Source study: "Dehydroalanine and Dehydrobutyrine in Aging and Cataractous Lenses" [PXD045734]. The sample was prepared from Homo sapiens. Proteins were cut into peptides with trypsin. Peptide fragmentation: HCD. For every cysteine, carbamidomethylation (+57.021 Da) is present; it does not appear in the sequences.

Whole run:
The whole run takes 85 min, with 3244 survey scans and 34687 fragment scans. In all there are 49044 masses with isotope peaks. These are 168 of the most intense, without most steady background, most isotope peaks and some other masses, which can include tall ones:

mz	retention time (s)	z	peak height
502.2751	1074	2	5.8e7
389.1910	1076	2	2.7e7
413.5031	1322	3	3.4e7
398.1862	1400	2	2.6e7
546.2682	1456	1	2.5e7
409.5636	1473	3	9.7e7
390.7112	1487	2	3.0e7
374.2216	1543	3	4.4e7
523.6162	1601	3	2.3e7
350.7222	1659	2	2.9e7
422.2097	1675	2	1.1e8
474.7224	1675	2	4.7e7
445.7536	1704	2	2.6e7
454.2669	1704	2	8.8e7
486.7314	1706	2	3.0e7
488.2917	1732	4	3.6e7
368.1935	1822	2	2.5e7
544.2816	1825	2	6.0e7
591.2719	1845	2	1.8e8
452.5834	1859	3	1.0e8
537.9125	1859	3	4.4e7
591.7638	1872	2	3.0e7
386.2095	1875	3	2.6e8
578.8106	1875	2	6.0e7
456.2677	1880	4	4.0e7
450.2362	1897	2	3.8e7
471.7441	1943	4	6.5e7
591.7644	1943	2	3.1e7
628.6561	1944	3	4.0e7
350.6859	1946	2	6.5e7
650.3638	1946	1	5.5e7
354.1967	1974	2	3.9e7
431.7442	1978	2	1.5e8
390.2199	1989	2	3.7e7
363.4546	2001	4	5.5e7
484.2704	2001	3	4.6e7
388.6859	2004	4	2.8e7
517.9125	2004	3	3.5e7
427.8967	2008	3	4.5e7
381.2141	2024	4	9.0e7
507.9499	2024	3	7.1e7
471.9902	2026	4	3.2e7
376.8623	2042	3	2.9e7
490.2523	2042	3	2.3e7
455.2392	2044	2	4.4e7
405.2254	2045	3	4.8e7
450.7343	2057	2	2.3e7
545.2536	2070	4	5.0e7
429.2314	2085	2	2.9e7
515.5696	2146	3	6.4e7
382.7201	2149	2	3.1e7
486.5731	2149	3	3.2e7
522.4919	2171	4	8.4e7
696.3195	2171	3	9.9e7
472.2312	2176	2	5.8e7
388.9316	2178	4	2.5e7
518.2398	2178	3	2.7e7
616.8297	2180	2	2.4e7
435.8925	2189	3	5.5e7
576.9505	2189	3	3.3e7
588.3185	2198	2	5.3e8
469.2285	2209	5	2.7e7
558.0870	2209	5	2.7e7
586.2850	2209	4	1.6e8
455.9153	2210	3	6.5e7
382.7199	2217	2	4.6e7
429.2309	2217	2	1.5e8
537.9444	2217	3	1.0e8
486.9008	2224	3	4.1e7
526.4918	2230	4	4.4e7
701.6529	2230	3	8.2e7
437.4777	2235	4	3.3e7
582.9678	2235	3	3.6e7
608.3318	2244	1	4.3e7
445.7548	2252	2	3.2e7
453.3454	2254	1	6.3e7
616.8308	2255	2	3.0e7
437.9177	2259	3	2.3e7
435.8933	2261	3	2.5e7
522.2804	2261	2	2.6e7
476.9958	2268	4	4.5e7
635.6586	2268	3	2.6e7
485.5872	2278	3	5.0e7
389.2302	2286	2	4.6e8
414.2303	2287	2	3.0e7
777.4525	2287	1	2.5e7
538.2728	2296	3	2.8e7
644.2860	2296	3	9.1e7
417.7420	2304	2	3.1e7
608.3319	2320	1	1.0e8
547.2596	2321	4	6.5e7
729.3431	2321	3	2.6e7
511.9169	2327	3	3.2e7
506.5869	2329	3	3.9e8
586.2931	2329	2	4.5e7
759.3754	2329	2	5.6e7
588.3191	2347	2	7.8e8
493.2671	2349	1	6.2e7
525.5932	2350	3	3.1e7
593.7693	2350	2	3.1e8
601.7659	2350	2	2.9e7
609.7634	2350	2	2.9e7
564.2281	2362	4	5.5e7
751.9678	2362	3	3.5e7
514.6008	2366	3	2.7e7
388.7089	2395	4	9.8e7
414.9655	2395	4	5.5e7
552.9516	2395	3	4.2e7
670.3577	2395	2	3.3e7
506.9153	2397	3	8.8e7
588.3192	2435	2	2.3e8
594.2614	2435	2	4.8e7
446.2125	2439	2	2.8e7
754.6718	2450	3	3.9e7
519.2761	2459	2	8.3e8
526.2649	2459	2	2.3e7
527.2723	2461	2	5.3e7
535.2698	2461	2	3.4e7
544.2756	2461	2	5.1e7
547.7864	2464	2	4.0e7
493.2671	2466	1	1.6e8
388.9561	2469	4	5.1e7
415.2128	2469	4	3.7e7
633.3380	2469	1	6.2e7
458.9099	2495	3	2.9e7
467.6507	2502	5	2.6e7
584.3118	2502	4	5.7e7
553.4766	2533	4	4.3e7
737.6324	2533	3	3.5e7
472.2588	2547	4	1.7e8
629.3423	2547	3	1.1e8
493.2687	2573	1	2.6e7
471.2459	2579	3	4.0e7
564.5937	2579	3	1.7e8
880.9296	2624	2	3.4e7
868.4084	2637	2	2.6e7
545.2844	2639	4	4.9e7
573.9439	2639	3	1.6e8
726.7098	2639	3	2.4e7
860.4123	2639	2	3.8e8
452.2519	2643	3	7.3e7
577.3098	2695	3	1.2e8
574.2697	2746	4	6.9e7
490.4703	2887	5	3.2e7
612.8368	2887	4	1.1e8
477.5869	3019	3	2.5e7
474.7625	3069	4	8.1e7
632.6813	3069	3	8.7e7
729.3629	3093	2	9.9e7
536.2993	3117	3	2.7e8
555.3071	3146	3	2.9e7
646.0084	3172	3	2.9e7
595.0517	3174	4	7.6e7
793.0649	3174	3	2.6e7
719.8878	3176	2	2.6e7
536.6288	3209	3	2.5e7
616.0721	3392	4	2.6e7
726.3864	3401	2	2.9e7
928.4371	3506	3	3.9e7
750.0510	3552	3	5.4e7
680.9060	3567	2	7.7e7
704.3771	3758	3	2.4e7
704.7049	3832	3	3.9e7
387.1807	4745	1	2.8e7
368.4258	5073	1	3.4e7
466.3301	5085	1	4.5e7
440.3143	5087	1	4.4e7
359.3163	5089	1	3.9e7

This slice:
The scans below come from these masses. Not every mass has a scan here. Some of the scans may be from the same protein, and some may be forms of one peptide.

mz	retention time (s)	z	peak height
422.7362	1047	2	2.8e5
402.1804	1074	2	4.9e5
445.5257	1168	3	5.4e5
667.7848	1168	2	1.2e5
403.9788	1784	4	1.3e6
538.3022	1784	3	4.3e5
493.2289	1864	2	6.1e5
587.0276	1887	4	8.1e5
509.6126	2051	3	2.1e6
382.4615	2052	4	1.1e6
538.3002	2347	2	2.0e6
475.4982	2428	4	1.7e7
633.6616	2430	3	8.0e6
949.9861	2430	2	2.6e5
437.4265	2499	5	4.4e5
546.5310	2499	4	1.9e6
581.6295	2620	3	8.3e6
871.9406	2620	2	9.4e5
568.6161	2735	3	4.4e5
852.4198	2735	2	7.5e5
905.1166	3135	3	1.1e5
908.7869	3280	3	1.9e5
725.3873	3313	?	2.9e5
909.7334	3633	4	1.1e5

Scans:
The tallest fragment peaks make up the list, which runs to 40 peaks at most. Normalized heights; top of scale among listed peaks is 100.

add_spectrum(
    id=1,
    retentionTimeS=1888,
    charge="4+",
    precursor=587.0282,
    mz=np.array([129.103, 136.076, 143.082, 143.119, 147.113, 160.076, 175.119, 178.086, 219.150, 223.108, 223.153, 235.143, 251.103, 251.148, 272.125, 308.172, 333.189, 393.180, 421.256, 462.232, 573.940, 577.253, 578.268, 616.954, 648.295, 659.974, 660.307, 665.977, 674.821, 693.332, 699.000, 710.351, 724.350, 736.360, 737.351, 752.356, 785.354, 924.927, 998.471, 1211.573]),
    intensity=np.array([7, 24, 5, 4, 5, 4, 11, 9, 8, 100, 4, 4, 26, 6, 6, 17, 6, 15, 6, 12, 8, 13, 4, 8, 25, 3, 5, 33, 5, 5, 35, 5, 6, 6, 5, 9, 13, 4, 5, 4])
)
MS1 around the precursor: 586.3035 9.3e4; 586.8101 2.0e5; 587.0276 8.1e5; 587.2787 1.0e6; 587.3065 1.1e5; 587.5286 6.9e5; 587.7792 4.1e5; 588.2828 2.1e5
Fragment annotation: 175.119 is y1 +R | 333.189 is y3 +AS | 462.232 is y4 +E | 577.253 is y5 +D | 648.295 is y6 +A | 785.354 is y7 +H | 393.180 is y7(2+) | 573.940 is y14(3+) | 924.927 is y15(2+) +Q[Deamidated] | 616.954 is y15(3+) | 998.471 is y16(2+) +F | 665.977 is y16(3+) | 699.000 is y17(3+) +V | 251.103 is b2 +SY | 223.108 is a2 | 136.076 is Imm-Y
Candidates:
  SYVFQ[Deamidated]TRKEQYEHADEASR (uncertain)
  SYVFQTRKEQ[Deamidated]YEHADEASR (uncertain)
  SYVFQTRKEQYEHADEASR isolated at M+1 (outside chance)
Source protein: Filensin (BFSP1, Q12934)

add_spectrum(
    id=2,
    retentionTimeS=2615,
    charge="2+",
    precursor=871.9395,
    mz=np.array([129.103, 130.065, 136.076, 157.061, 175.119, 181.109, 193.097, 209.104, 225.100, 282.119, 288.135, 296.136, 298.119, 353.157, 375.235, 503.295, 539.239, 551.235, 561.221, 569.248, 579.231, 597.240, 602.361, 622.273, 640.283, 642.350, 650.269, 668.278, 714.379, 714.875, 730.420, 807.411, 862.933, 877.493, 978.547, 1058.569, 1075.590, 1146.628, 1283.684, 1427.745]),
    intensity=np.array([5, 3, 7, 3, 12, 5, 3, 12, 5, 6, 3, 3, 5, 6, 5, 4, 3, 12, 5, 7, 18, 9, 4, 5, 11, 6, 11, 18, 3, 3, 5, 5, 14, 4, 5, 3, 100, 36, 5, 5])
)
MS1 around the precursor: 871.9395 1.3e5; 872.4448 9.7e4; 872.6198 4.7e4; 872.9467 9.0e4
Fragment annotation: 175.119 is y1 +R | 375.235 is y3 +SI | 503.295 is y4 +Q | 602.361 is y5 +V | 730.420 is y6 +Q | 877.493 is y7 +F | 978.547 is y8 +T | 1075.590 is y9 +P | 1146.628 is y10 +A | 1283.684 is y11 +H | 642.350 is y11(2+) | 1427.745 is y13 +GS | 714.379 is y13(2+) | 807.411 is y14(2+) +W | 597.240 is b5 | 668.278 is b6 +A | 1058.569 is y9-NH3 | 298.119 is b2-H2O | 579.231 is b5-H2O | 650.269 is b6-H2O | 288.135 is a2 | 569.248 is a5 | 640.283 is a6 | 862.933 is p-H2O(2+) | 181.109 is int. HA-CO | 209.104 is int. HA | 225.100 is int. SH | 282.119 is int. GSH | 296.136 is int. SHA | 353.157 is int. GSHA | 714.875 is y13(2+) isotope
Candidates:
  EWGSHAPTFQVQSIR (secure)
Source protein: Beta-crystallin A4 (CRYBA4, P53673)

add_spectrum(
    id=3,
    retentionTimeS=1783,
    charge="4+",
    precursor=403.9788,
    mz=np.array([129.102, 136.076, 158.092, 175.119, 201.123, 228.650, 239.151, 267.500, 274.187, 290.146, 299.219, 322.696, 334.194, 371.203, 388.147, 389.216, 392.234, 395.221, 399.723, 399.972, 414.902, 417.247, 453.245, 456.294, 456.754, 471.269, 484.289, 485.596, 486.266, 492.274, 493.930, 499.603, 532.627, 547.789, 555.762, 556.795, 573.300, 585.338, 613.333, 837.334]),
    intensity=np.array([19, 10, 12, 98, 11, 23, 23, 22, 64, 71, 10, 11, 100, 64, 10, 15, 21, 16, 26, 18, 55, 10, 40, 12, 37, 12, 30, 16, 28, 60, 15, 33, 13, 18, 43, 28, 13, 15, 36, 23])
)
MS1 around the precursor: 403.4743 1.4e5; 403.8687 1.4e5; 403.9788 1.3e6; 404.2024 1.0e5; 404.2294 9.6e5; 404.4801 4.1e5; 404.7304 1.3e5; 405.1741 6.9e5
Fragment annotation: 175.119 is y1 +R | 417.247 is y3 +LE | 322.696 is y5(2+) +AR | 267.500 is y6(3+) +R | 334.194 is y8(3+) +AE | 414.902 is y10(3+) +LE | 453.245 is y11(3+) +D | 371.203 is b3 +VRD | 484.289 is b4 +L | 613.333 is b5 +E | 158.092 is y1-NH3 | 392.234 is y6-NH3(2+) | 456.754 is y7-NH3(2+) | 492.274 is y8-NH3(2+) | 556.795 is y9-NH3(2+) | 239.151 is b2-NH3 | 456.294 is a4 | 585.338 is a5 | 399.723 is p-NH3(4+) | 399.972 is p-NH3(4+) isotope
Candidates:
  VRDLEAERARLER (secure)
Source protein: Filensin (BFSP1, Q12934)

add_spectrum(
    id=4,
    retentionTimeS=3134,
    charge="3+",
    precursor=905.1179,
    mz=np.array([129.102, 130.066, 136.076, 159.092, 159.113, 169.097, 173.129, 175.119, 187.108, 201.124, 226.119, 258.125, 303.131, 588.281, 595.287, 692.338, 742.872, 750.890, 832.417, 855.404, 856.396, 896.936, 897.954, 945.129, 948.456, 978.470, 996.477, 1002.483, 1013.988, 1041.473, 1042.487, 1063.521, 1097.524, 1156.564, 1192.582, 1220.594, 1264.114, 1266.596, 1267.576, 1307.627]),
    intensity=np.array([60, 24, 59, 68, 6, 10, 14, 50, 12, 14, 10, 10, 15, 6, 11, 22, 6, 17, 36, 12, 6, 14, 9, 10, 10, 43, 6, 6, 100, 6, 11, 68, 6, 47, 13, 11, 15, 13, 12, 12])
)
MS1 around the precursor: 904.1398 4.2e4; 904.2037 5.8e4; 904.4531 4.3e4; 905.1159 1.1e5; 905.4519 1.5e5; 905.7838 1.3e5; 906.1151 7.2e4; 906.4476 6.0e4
Fragment annotation: 175.119 is y1 +R | 750.890 is y12(2+) | 832.417 is y13(2+) +Y | 896.936 is y14(2+) +Q[Deamidated] | 978.470 is y15(2+) +Y | 1013.988 is y16(2+) +A | 1063.521 is y17(2+) +V | 1156.564 is y18(2+) +W | 1220.594 is y20(2+) +GA | 1264.114 is y21(2+) +S | 1307.627 is y22(2+) +S | 187.108 is b2 +VS | 588.281 is b6 | 169.097 is b2-H2O | 159.113 is a2 | 258.125 is int. AW | 303.131 is int. SSGA | 136.076 is Imm-Y | 159.092 is Imm-W
Candidates:
  VSSGAWVAYQ[Deamidated]YPGYRGYQYVLER (secure)
Source protein: Beta-crystallin A2 (CRYBA2, P53672)

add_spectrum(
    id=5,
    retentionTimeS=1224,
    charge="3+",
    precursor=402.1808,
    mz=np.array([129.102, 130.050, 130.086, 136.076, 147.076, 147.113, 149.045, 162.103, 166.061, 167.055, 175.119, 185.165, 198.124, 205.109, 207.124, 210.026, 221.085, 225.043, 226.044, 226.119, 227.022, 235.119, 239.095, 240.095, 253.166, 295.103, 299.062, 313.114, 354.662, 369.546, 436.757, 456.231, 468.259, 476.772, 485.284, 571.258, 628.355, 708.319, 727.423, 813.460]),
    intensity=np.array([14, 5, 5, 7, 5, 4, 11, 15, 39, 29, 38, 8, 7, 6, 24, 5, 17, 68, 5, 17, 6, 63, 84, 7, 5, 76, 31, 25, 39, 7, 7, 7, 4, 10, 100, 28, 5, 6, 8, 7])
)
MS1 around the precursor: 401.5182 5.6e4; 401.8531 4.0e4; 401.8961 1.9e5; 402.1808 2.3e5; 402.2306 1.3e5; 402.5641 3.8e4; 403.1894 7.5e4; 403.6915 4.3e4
Fragment annotation: no ion series assigned
Candidates: no peptide assigned

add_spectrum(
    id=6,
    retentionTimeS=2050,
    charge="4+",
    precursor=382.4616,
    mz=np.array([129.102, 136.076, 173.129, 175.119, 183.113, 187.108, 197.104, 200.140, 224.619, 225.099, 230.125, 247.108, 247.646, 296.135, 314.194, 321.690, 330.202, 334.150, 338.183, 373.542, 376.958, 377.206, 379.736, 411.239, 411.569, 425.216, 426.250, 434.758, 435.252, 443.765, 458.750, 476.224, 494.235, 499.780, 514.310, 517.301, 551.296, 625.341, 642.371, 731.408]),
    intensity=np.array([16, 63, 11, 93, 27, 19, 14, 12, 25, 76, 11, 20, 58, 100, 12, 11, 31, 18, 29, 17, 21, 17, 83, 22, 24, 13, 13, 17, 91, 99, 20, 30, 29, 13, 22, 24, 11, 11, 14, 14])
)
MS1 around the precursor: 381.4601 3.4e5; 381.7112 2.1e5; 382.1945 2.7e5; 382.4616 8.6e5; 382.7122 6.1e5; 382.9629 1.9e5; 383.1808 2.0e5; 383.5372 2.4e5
Fragment annotation: 175.119 is y1 +R | 330.202 is y5(2+) | 379.736 is y6(2+) +V | 443.765 is y7(2+) +Q | 517.301 is y8(2+) +F | 411.239 is y10(3+) +PT | 225.099 is b2 +SH | 296.135 is b3 +A | 494.235 is b5 +PT | 314.194 is y2-NH3 | 514.310 is y4-NH3 | 642.371 is y5-NH3 | 321.690 is y5-NH3(2+) | 434.758 is y7-H2O(2+) | 435.252 is y7-NH3(2+) | 476.224 is b5-H2O | 197.104 is a2 | 411.569 is y10(3+) isotope
Candidates:
  SHAPTFQVQSIRR (secure)
Source protein: Beta-crystallin A4 (CRYBA4, P53673)

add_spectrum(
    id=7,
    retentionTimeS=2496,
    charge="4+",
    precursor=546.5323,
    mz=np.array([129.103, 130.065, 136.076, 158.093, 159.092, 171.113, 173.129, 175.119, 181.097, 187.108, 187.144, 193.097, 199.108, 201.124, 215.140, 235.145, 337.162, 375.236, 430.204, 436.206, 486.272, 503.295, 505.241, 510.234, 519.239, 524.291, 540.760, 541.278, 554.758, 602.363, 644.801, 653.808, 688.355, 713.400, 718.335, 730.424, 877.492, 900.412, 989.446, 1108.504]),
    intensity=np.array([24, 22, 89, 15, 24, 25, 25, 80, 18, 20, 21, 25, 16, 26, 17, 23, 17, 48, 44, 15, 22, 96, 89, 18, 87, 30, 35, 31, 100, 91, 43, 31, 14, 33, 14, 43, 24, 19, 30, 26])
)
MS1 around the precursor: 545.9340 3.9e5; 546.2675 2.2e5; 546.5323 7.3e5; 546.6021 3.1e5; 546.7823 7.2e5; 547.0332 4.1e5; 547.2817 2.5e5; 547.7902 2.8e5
Against scan 2, this peptide measures about 440.24 Da heavier. Recurring here: that scan's y1, y3, y4, y5, y6 and y7. Moved by the same mass: scan 2's b6 to 1108.504 (b9 here).
Fragment annotation: 175.119 is y1 +R | 375.236 is y3 +SI | 503.295 is y4 +Q | 602.363 is y5 +V | 730.424 is y6 +Q | 877.492 is y7 +F | 900.412 is b7 | 519.239 is b8(2+) +H | 1108.504 is b9 +A | 554.758 is b9(2+) | 653.808 is b11(2+) +PT | 436.206 is b11(3+) | 158.093 is y1-NH3 | 486.272 is y4-NH3 | 713.400 is y6-NH3 | 510.234 is b8-H2O(2+) | 644.801 is b11-H2O(2+) | 718.335 is b12-H2O(2+) | 171.113 is int. PT-CO | 173.129 is int. SI-CO | 181.097 is int. PT-H2O | 199.108 is int. PT | 201.124 is int. SI | 159.092 is Imm-W
Candidates:
  HFREWGSHAPTFQVQSIR (secure)
Source protein: Beta-crystallin A4 (CRYBA4, P53673)

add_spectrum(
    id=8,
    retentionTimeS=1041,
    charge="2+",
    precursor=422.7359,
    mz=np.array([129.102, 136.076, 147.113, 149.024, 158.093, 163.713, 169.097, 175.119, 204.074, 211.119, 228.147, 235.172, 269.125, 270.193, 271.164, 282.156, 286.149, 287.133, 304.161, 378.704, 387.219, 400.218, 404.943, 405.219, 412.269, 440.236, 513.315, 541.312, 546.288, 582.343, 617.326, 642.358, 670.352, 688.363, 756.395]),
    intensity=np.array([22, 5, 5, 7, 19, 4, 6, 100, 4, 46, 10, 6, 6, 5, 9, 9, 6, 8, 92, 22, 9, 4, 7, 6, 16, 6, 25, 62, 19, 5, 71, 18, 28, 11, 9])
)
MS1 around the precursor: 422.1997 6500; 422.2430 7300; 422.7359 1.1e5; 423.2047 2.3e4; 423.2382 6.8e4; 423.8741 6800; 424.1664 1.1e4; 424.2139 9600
Fragment annotation: 175.119 is y1 +R | 304.161 is y2 +Q[Deamidated] | 546.288 is y4 +LE | 617.326 is y5 +A | 387.219 is y6(2+) +R | 228.147 is b2 +AR | 412.269 is b4 +AL | 541.312 is b5 +E | 670.352 is b6 +Q[Deamidated] | 158.093 is y1-NH3 | 286.149 is y2-H2O | 287.133 is y2-NH3 | 756.395 is y6-NH3 | 378.704 is y6-NH3(2+) | 211.119 is b2-NH3 | 282.156 is b3-NH3 | 513.315 is a5 | 642.358 is a6
Candidates:
  ARALEQ[Deamidated]R (secure)
Source protein: Filensin (BFSP1, Q12934)

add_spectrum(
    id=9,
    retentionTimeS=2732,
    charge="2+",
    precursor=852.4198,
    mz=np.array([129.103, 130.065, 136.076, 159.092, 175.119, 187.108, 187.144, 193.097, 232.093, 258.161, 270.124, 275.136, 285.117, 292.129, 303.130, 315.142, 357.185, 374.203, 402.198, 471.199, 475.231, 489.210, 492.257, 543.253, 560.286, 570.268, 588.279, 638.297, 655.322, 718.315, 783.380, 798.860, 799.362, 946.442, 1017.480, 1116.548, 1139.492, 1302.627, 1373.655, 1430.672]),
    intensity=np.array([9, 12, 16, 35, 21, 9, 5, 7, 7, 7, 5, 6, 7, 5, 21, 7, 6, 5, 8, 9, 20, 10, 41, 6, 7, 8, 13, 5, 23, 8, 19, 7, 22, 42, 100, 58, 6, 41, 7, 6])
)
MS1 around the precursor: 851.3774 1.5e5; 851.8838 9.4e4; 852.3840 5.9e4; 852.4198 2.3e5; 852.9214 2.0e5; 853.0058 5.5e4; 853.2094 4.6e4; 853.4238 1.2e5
Compared with scan 4, this peptide measures about 1009.51 Da lighter. Shared peaks include scan 4's b2, b6 and y1.
Fragment annotation: 175.119 is y1 +R | 492.257 is y4 +PGY | 655.322 is y5 +Y | 783.380 is y6 +Q | 946.442 is y7 +Y | 1017.480 is y8 +A | 1116.548 is y9 +V | 1302.627 is y10 +W | 1373.655 is y11 +A | 187.108 is b2 +VS | 402.198 is b5 +SGA | 588.279 is b6 +W | 475.231 is y4-NH3 | 638.297 is y5-NH3 | 570.268 is b6-H2O | 374.203 is a5 | 560.286 is a6 | 232.093 is int. SSG | 292.129 is int. YQ | 303.130 is int. SSGA | 136.076 is Imm-Y | 159.092 is Imm-W
Candidates:
  VSSGAWVAYQYPGYR (secure)
Source protein: Beta-crystallin A2 (CRYBA2, P53672)

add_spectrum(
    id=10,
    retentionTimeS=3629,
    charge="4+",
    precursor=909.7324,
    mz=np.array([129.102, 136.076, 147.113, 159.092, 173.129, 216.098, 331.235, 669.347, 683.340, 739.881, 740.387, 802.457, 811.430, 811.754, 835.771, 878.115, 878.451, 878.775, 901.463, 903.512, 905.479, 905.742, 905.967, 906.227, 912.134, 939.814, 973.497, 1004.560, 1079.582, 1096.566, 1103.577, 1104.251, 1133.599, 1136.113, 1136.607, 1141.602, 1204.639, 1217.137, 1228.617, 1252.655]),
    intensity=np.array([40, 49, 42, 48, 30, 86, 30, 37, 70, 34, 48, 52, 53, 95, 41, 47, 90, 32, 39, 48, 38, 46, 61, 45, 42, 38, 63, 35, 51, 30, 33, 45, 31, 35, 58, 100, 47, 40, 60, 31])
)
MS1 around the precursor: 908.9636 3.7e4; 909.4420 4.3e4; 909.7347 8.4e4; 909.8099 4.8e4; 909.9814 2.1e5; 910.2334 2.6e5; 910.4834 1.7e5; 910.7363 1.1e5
Fragment annotation: 147.113 is y1 +K | 331.235 is y3 +AI | 802.457 is y7 | 903.512 is y8 +T | 1004.560 is y9 +T | 1079.582 is y19(2+) | 1136.113 is y20(2+) +L | 1204.639 is y21(2+) +H | 216.098 is b2 +SQ | 1141.602 is b10 | 1228.617 is b11 +S | 683.340 is b12(2+) +H | 739.881 is b13(2+) +L | 1096.566 is b19(2+) | 1217.137 is b21(2+) +LQ | 811.754 is b21(3+) | 1252.655 is b22(2+) +A | 878.115 is b23(3+) +Q | 129.102 is y1-H2O | 973.497 is b17-H2O(2+) | 905.479 is p-NH3(4+) | 740.387 is b13(2+) isotope | 878.451 is b23(3+) isotope | 1136.607 is y20(2+) isotope
Candidates:
  SQLEEGREVLSHLQ[Deamidated]AQ[Deamidated]RVELQAQTTTLEQAIK (outside chance)
  SQLEEGREVLSHLQAQ[Deamidated]RVELQAQ[Deamidated]TTTLEQAIK (outside chance)
  SQLEEGREVLSHLQ[Deamidated]AQRVELQAQ[Deamidated]TTTLEQAIK (outside chance)
  SQLEEGREVLSHLQAQRVELQ[Deamidated]AQ[Deamidated]TTTLEQAIK (outside chance)
The fragments leave the site open.
Source protein: Filensin (BFSP1, Q12934), if the peptide is right

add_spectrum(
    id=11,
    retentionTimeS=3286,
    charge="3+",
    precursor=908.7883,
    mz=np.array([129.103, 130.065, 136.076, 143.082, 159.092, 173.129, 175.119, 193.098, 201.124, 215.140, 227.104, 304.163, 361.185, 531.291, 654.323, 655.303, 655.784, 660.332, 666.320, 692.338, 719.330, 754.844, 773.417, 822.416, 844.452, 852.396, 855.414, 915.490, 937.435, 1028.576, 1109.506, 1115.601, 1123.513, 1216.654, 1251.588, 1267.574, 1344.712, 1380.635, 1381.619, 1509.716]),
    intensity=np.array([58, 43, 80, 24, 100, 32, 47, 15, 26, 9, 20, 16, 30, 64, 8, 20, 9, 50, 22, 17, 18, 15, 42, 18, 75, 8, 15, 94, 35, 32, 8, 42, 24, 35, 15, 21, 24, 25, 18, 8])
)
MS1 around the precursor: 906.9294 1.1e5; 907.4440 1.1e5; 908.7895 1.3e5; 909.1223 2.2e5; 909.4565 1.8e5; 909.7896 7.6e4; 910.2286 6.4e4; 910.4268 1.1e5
Fragment annotation: 175.119 is y1 +R | 304.163 is y2 +E | 361.185 is y3 +G | 531.291 is y5 +GL | 660.332 is y6 +Q[Deamidated] | 773.417 is y7 +L | 844.452 is y8 +A | 915.490 is y9 +A | 1028.576 is y10 +L | 1115.601 is y11 +S | 1216.654 is y12 +T | 1344.712 is y14 +GA | 143.082 is b2 +AA | 654.323 is b6 | 822.416 is b8 +PA | 937.435 is b9 +D | 1123.513 is b11 +EG | 655.303 is b12(2+) +W | 1380.635 is b13 +A | 719.330 is b14(2+) +G | 754.844 is b15(2+) +A | 173.129 is int. SL-CO | 201.124 is int. SL | 227.104 is int. EP | 666.320 is int. PERPAD | 159.092 is Imm-W
Candidates:
  AAEPERPADEGWAGATSLAALQ[Deamidated]GLGER (secure)
Source protein: Filensin (BFSP1, Q12934)

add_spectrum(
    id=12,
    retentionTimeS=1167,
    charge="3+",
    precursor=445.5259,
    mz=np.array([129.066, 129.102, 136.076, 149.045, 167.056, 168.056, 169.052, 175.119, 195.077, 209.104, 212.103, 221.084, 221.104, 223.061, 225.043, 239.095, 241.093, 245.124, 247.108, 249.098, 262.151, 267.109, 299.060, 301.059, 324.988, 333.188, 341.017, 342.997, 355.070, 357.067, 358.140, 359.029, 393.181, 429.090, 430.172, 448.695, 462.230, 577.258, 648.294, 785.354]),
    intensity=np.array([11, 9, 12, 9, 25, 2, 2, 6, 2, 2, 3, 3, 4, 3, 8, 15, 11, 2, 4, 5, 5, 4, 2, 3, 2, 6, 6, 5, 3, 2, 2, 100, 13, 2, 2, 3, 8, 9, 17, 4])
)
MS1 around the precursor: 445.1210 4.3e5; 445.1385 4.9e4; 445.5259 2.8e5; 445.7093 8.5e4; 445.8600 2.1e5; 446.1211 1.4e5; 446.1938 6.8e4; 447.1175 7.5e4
Fragment annotation: 175.119 is y1 +R | 262.151 is y2 +S | 333.188 is y3 +A | 462.230 is y4 +E | 577.258 is y5 +D | 648.294 is y6 +A | 785.354 is y7 +H | 393.181 is y7(2+) | 245.124 is y2-NH3 | 448.695 is y8-H2O(2+) | 430.172 is int. YEH | 136.076 is Imm-Y
Candidates:
  EQYEHADEASR (secure)
Source protein: Filensin (BFSP1, Q12934)

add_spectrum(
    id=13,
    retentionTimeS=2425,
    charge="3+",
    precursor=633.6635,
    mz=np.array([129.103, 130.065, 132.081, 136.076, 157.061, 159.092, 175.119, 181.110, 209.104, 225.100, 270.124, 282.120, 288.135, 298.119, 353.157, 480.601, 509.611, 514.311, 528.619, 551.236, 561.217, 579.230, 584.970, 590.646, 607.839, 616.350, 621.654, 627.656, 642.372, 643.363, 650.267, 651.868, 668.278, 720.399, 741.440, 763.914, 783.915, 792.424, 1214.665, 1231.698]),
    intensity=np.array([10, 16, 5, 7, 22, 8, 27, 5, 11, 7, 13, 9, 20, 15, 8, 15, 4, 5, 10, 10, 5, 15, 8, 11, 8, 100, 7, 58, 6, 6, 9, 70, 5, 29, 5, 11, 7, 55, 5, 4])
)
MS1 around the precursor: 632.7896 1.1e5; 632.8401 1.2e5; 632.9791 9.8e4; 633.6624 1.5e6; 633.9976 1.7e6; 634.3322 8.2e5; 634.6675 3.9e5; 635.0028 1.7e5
Against scan 2, this peptide measures about 156.10 Da heavier. Shared peaks include that scan's b6 and y1. Shifted by that mass, divided by the ion's charge: that scan's y9 to 1231.698 (y10 here), y11(2+) to 720.399 (y12(2+) here), y13(2+) to 792.424 (y14(2+) here).
Fragment annotation: 175.119 is y1 +R | 1231.698 is y10 | 616.350 is y10(2+) | 651.868 is y11(2+) +A | 720.399 is y12(2+) +H | 763.914 is y13(2+) +S | 509.611 is y13(3+) | 792.424 is y14(2+) +G | 528.619 is y14(3+) | 590.646 is y15(3+) +W | 668.278 is b6 | 514.311 is y4-NH3 | 642.372 is y5-NH3 | 741.440 is y6-NH3 | 1214.665 is y10-NH3 | 607.839 is y10-NH3(2+) | 783.915 is y14-NH3(2+) | 298.119 is b2-H2O | 579.230 is b5-H2O | 650.267 is b6-H2O | 288.135 is a2 | 627.656 is p-H2O(3+) | 181.110 is int. HA-CO | 209.104 is int. HA | 225.100 is int. SH | 282.120 is int. GSH | 353.157 is int. GSHA | 159.092 is Imm-W
Candidates:
  EWGSHAPTFQVQSIRR (probable)
Source protein: Beta-crystallin A4 (CRYBA4, P53673)

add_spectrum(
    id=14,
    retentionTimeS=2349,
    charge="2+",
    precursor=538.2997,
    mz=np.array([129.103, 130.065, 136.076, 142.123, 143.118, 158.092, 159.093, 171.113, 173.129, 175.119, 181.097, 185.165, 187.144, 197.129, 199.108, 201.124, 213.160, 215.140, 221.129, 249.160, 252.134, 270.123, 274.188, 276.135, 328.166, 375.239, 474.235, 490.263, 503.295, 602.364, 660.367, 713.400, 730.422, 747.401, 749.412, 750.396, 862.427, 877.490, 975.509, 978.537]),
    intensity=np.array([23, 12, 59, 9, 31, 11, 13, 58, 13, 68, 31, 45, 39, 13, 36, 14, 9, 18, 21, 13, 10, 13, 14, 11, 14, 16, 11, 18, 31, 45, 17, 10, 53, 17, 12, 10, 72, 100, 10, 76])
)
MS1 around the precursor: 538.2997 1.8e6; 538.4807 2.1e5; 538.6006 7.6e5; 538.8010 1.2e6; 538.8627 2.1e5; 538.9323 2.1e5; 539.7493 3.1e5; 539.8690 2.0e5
Compared with scan 2, this peptide measures about 667.28 Da lighter. Shared peaks include that scan's y1, y3, y4, y5, y6, y7 and y8.
Fragment annotation: 175.119 is y1 +R | 375.239 is y3 +SI | 503.295 is y4 +Q | 602.364 is y5 +V | 730.422 is y6 +Q | 877.490 is y7 +F | 978.537 is y8 +T | 199.108 is b2 +PT | 474.235 is b4 +FQ | 158.092 is y1-NH3 | 713.400 is y6-NH3 | 181.097 is b2-H2O | 328.166 is b3-H2O | 171.113 is a2 | 173.129 is int. SI-CO | 201.124 is int. SI | 276.135 is int. FQ
Candidates:
  PTFQVQSIR (secure)
Source protein: Beta-crystallin A4 (CRYBA4, P53673)

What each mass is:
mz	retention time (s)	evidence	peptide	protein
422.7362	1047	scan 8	ARALEQ[Deamidated]R	BFSP1
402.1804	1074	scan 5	unknown	-
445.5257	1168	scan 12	EQYEHADEASR	BFSP1
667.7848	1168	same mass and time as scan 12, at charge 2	EQYEHADEASR	BFSP1
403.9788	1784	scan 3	VRDLEAERARLER	BFSP1
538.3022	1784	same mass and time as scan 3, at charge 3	VRDLEAERARLER	BFSP1
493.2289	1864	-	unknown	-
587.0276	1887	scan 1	SYVFQ[Deamidated]TRKEQYEHADEASR (modification uncertain)	BFSP1
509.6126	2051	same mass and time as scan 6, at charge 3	SHAPTFQVQSIRR	CRYBA4
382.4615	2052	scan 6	SHAPTFQVQSIRR	CRYBA4
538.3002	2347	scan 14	PTFQVQSIR	CRYBA4
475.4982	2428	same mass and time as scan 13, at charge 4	EWGSHAPTFQVQSIRR	CRYBA4
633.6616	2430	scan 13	EWGSHAPTFQVQSIRR	CRYBA4
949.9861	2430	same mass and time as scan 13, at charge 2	EWGSHAPTFQVQSIRR	CRYBA4
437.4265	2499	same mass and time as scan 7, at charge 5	HFREWGSHAPTFQVQSIR	CRYBA4
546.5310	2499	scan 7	HFREWGSHAPTFQVQSIR	CRYBA4
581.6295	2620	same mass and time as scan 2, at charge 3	EWGSHAPTFQVQSIR	CRYBA4
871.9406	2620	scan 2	EWGSHAPTFQVQSIR	CRYBA4
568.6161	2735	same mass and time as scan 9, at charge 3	VSSGAWVAYQYPGYR	CRYBA2
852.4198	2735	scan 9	VSSGAWVAYQYPGYR	CRYBA2
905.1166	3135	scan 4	VSSGAWVAYQ[Deamidated]YPGYRGYQYVLER	CRYBA2
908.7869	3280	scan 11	AAEPERPADEGWAGATSLAALQ[Deamidated]GLGER	BFSP1
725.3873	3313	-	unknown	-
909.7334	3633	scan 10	SQLEEGREVLSHLQ[Deamidated]AQ[Deamidated]RVELQAQTTTLEQAIK (only a guess)	BFSP1, if the peptide is right

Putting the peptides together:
- Scans 1, 3, 8, 11 and 12: 5 peptides of Filensin (BFSP1, Q12934). These scans cover residues 5-50, 58-64 and 99-111 of its 665 residues. Scan 10 may belong here too.
- Scans 2, 6, 7, 13 and 14: 5 peptides of Beta-crystallin A4 (CRYBA4, P53673). These scans cover residues 175-193 of its 196 residues.
- Scans 4 and 9: 2 peptides of Beta-crystallin A2 (CRYBA2, P53672). These scans cover residues 145-167 of its 197 residues.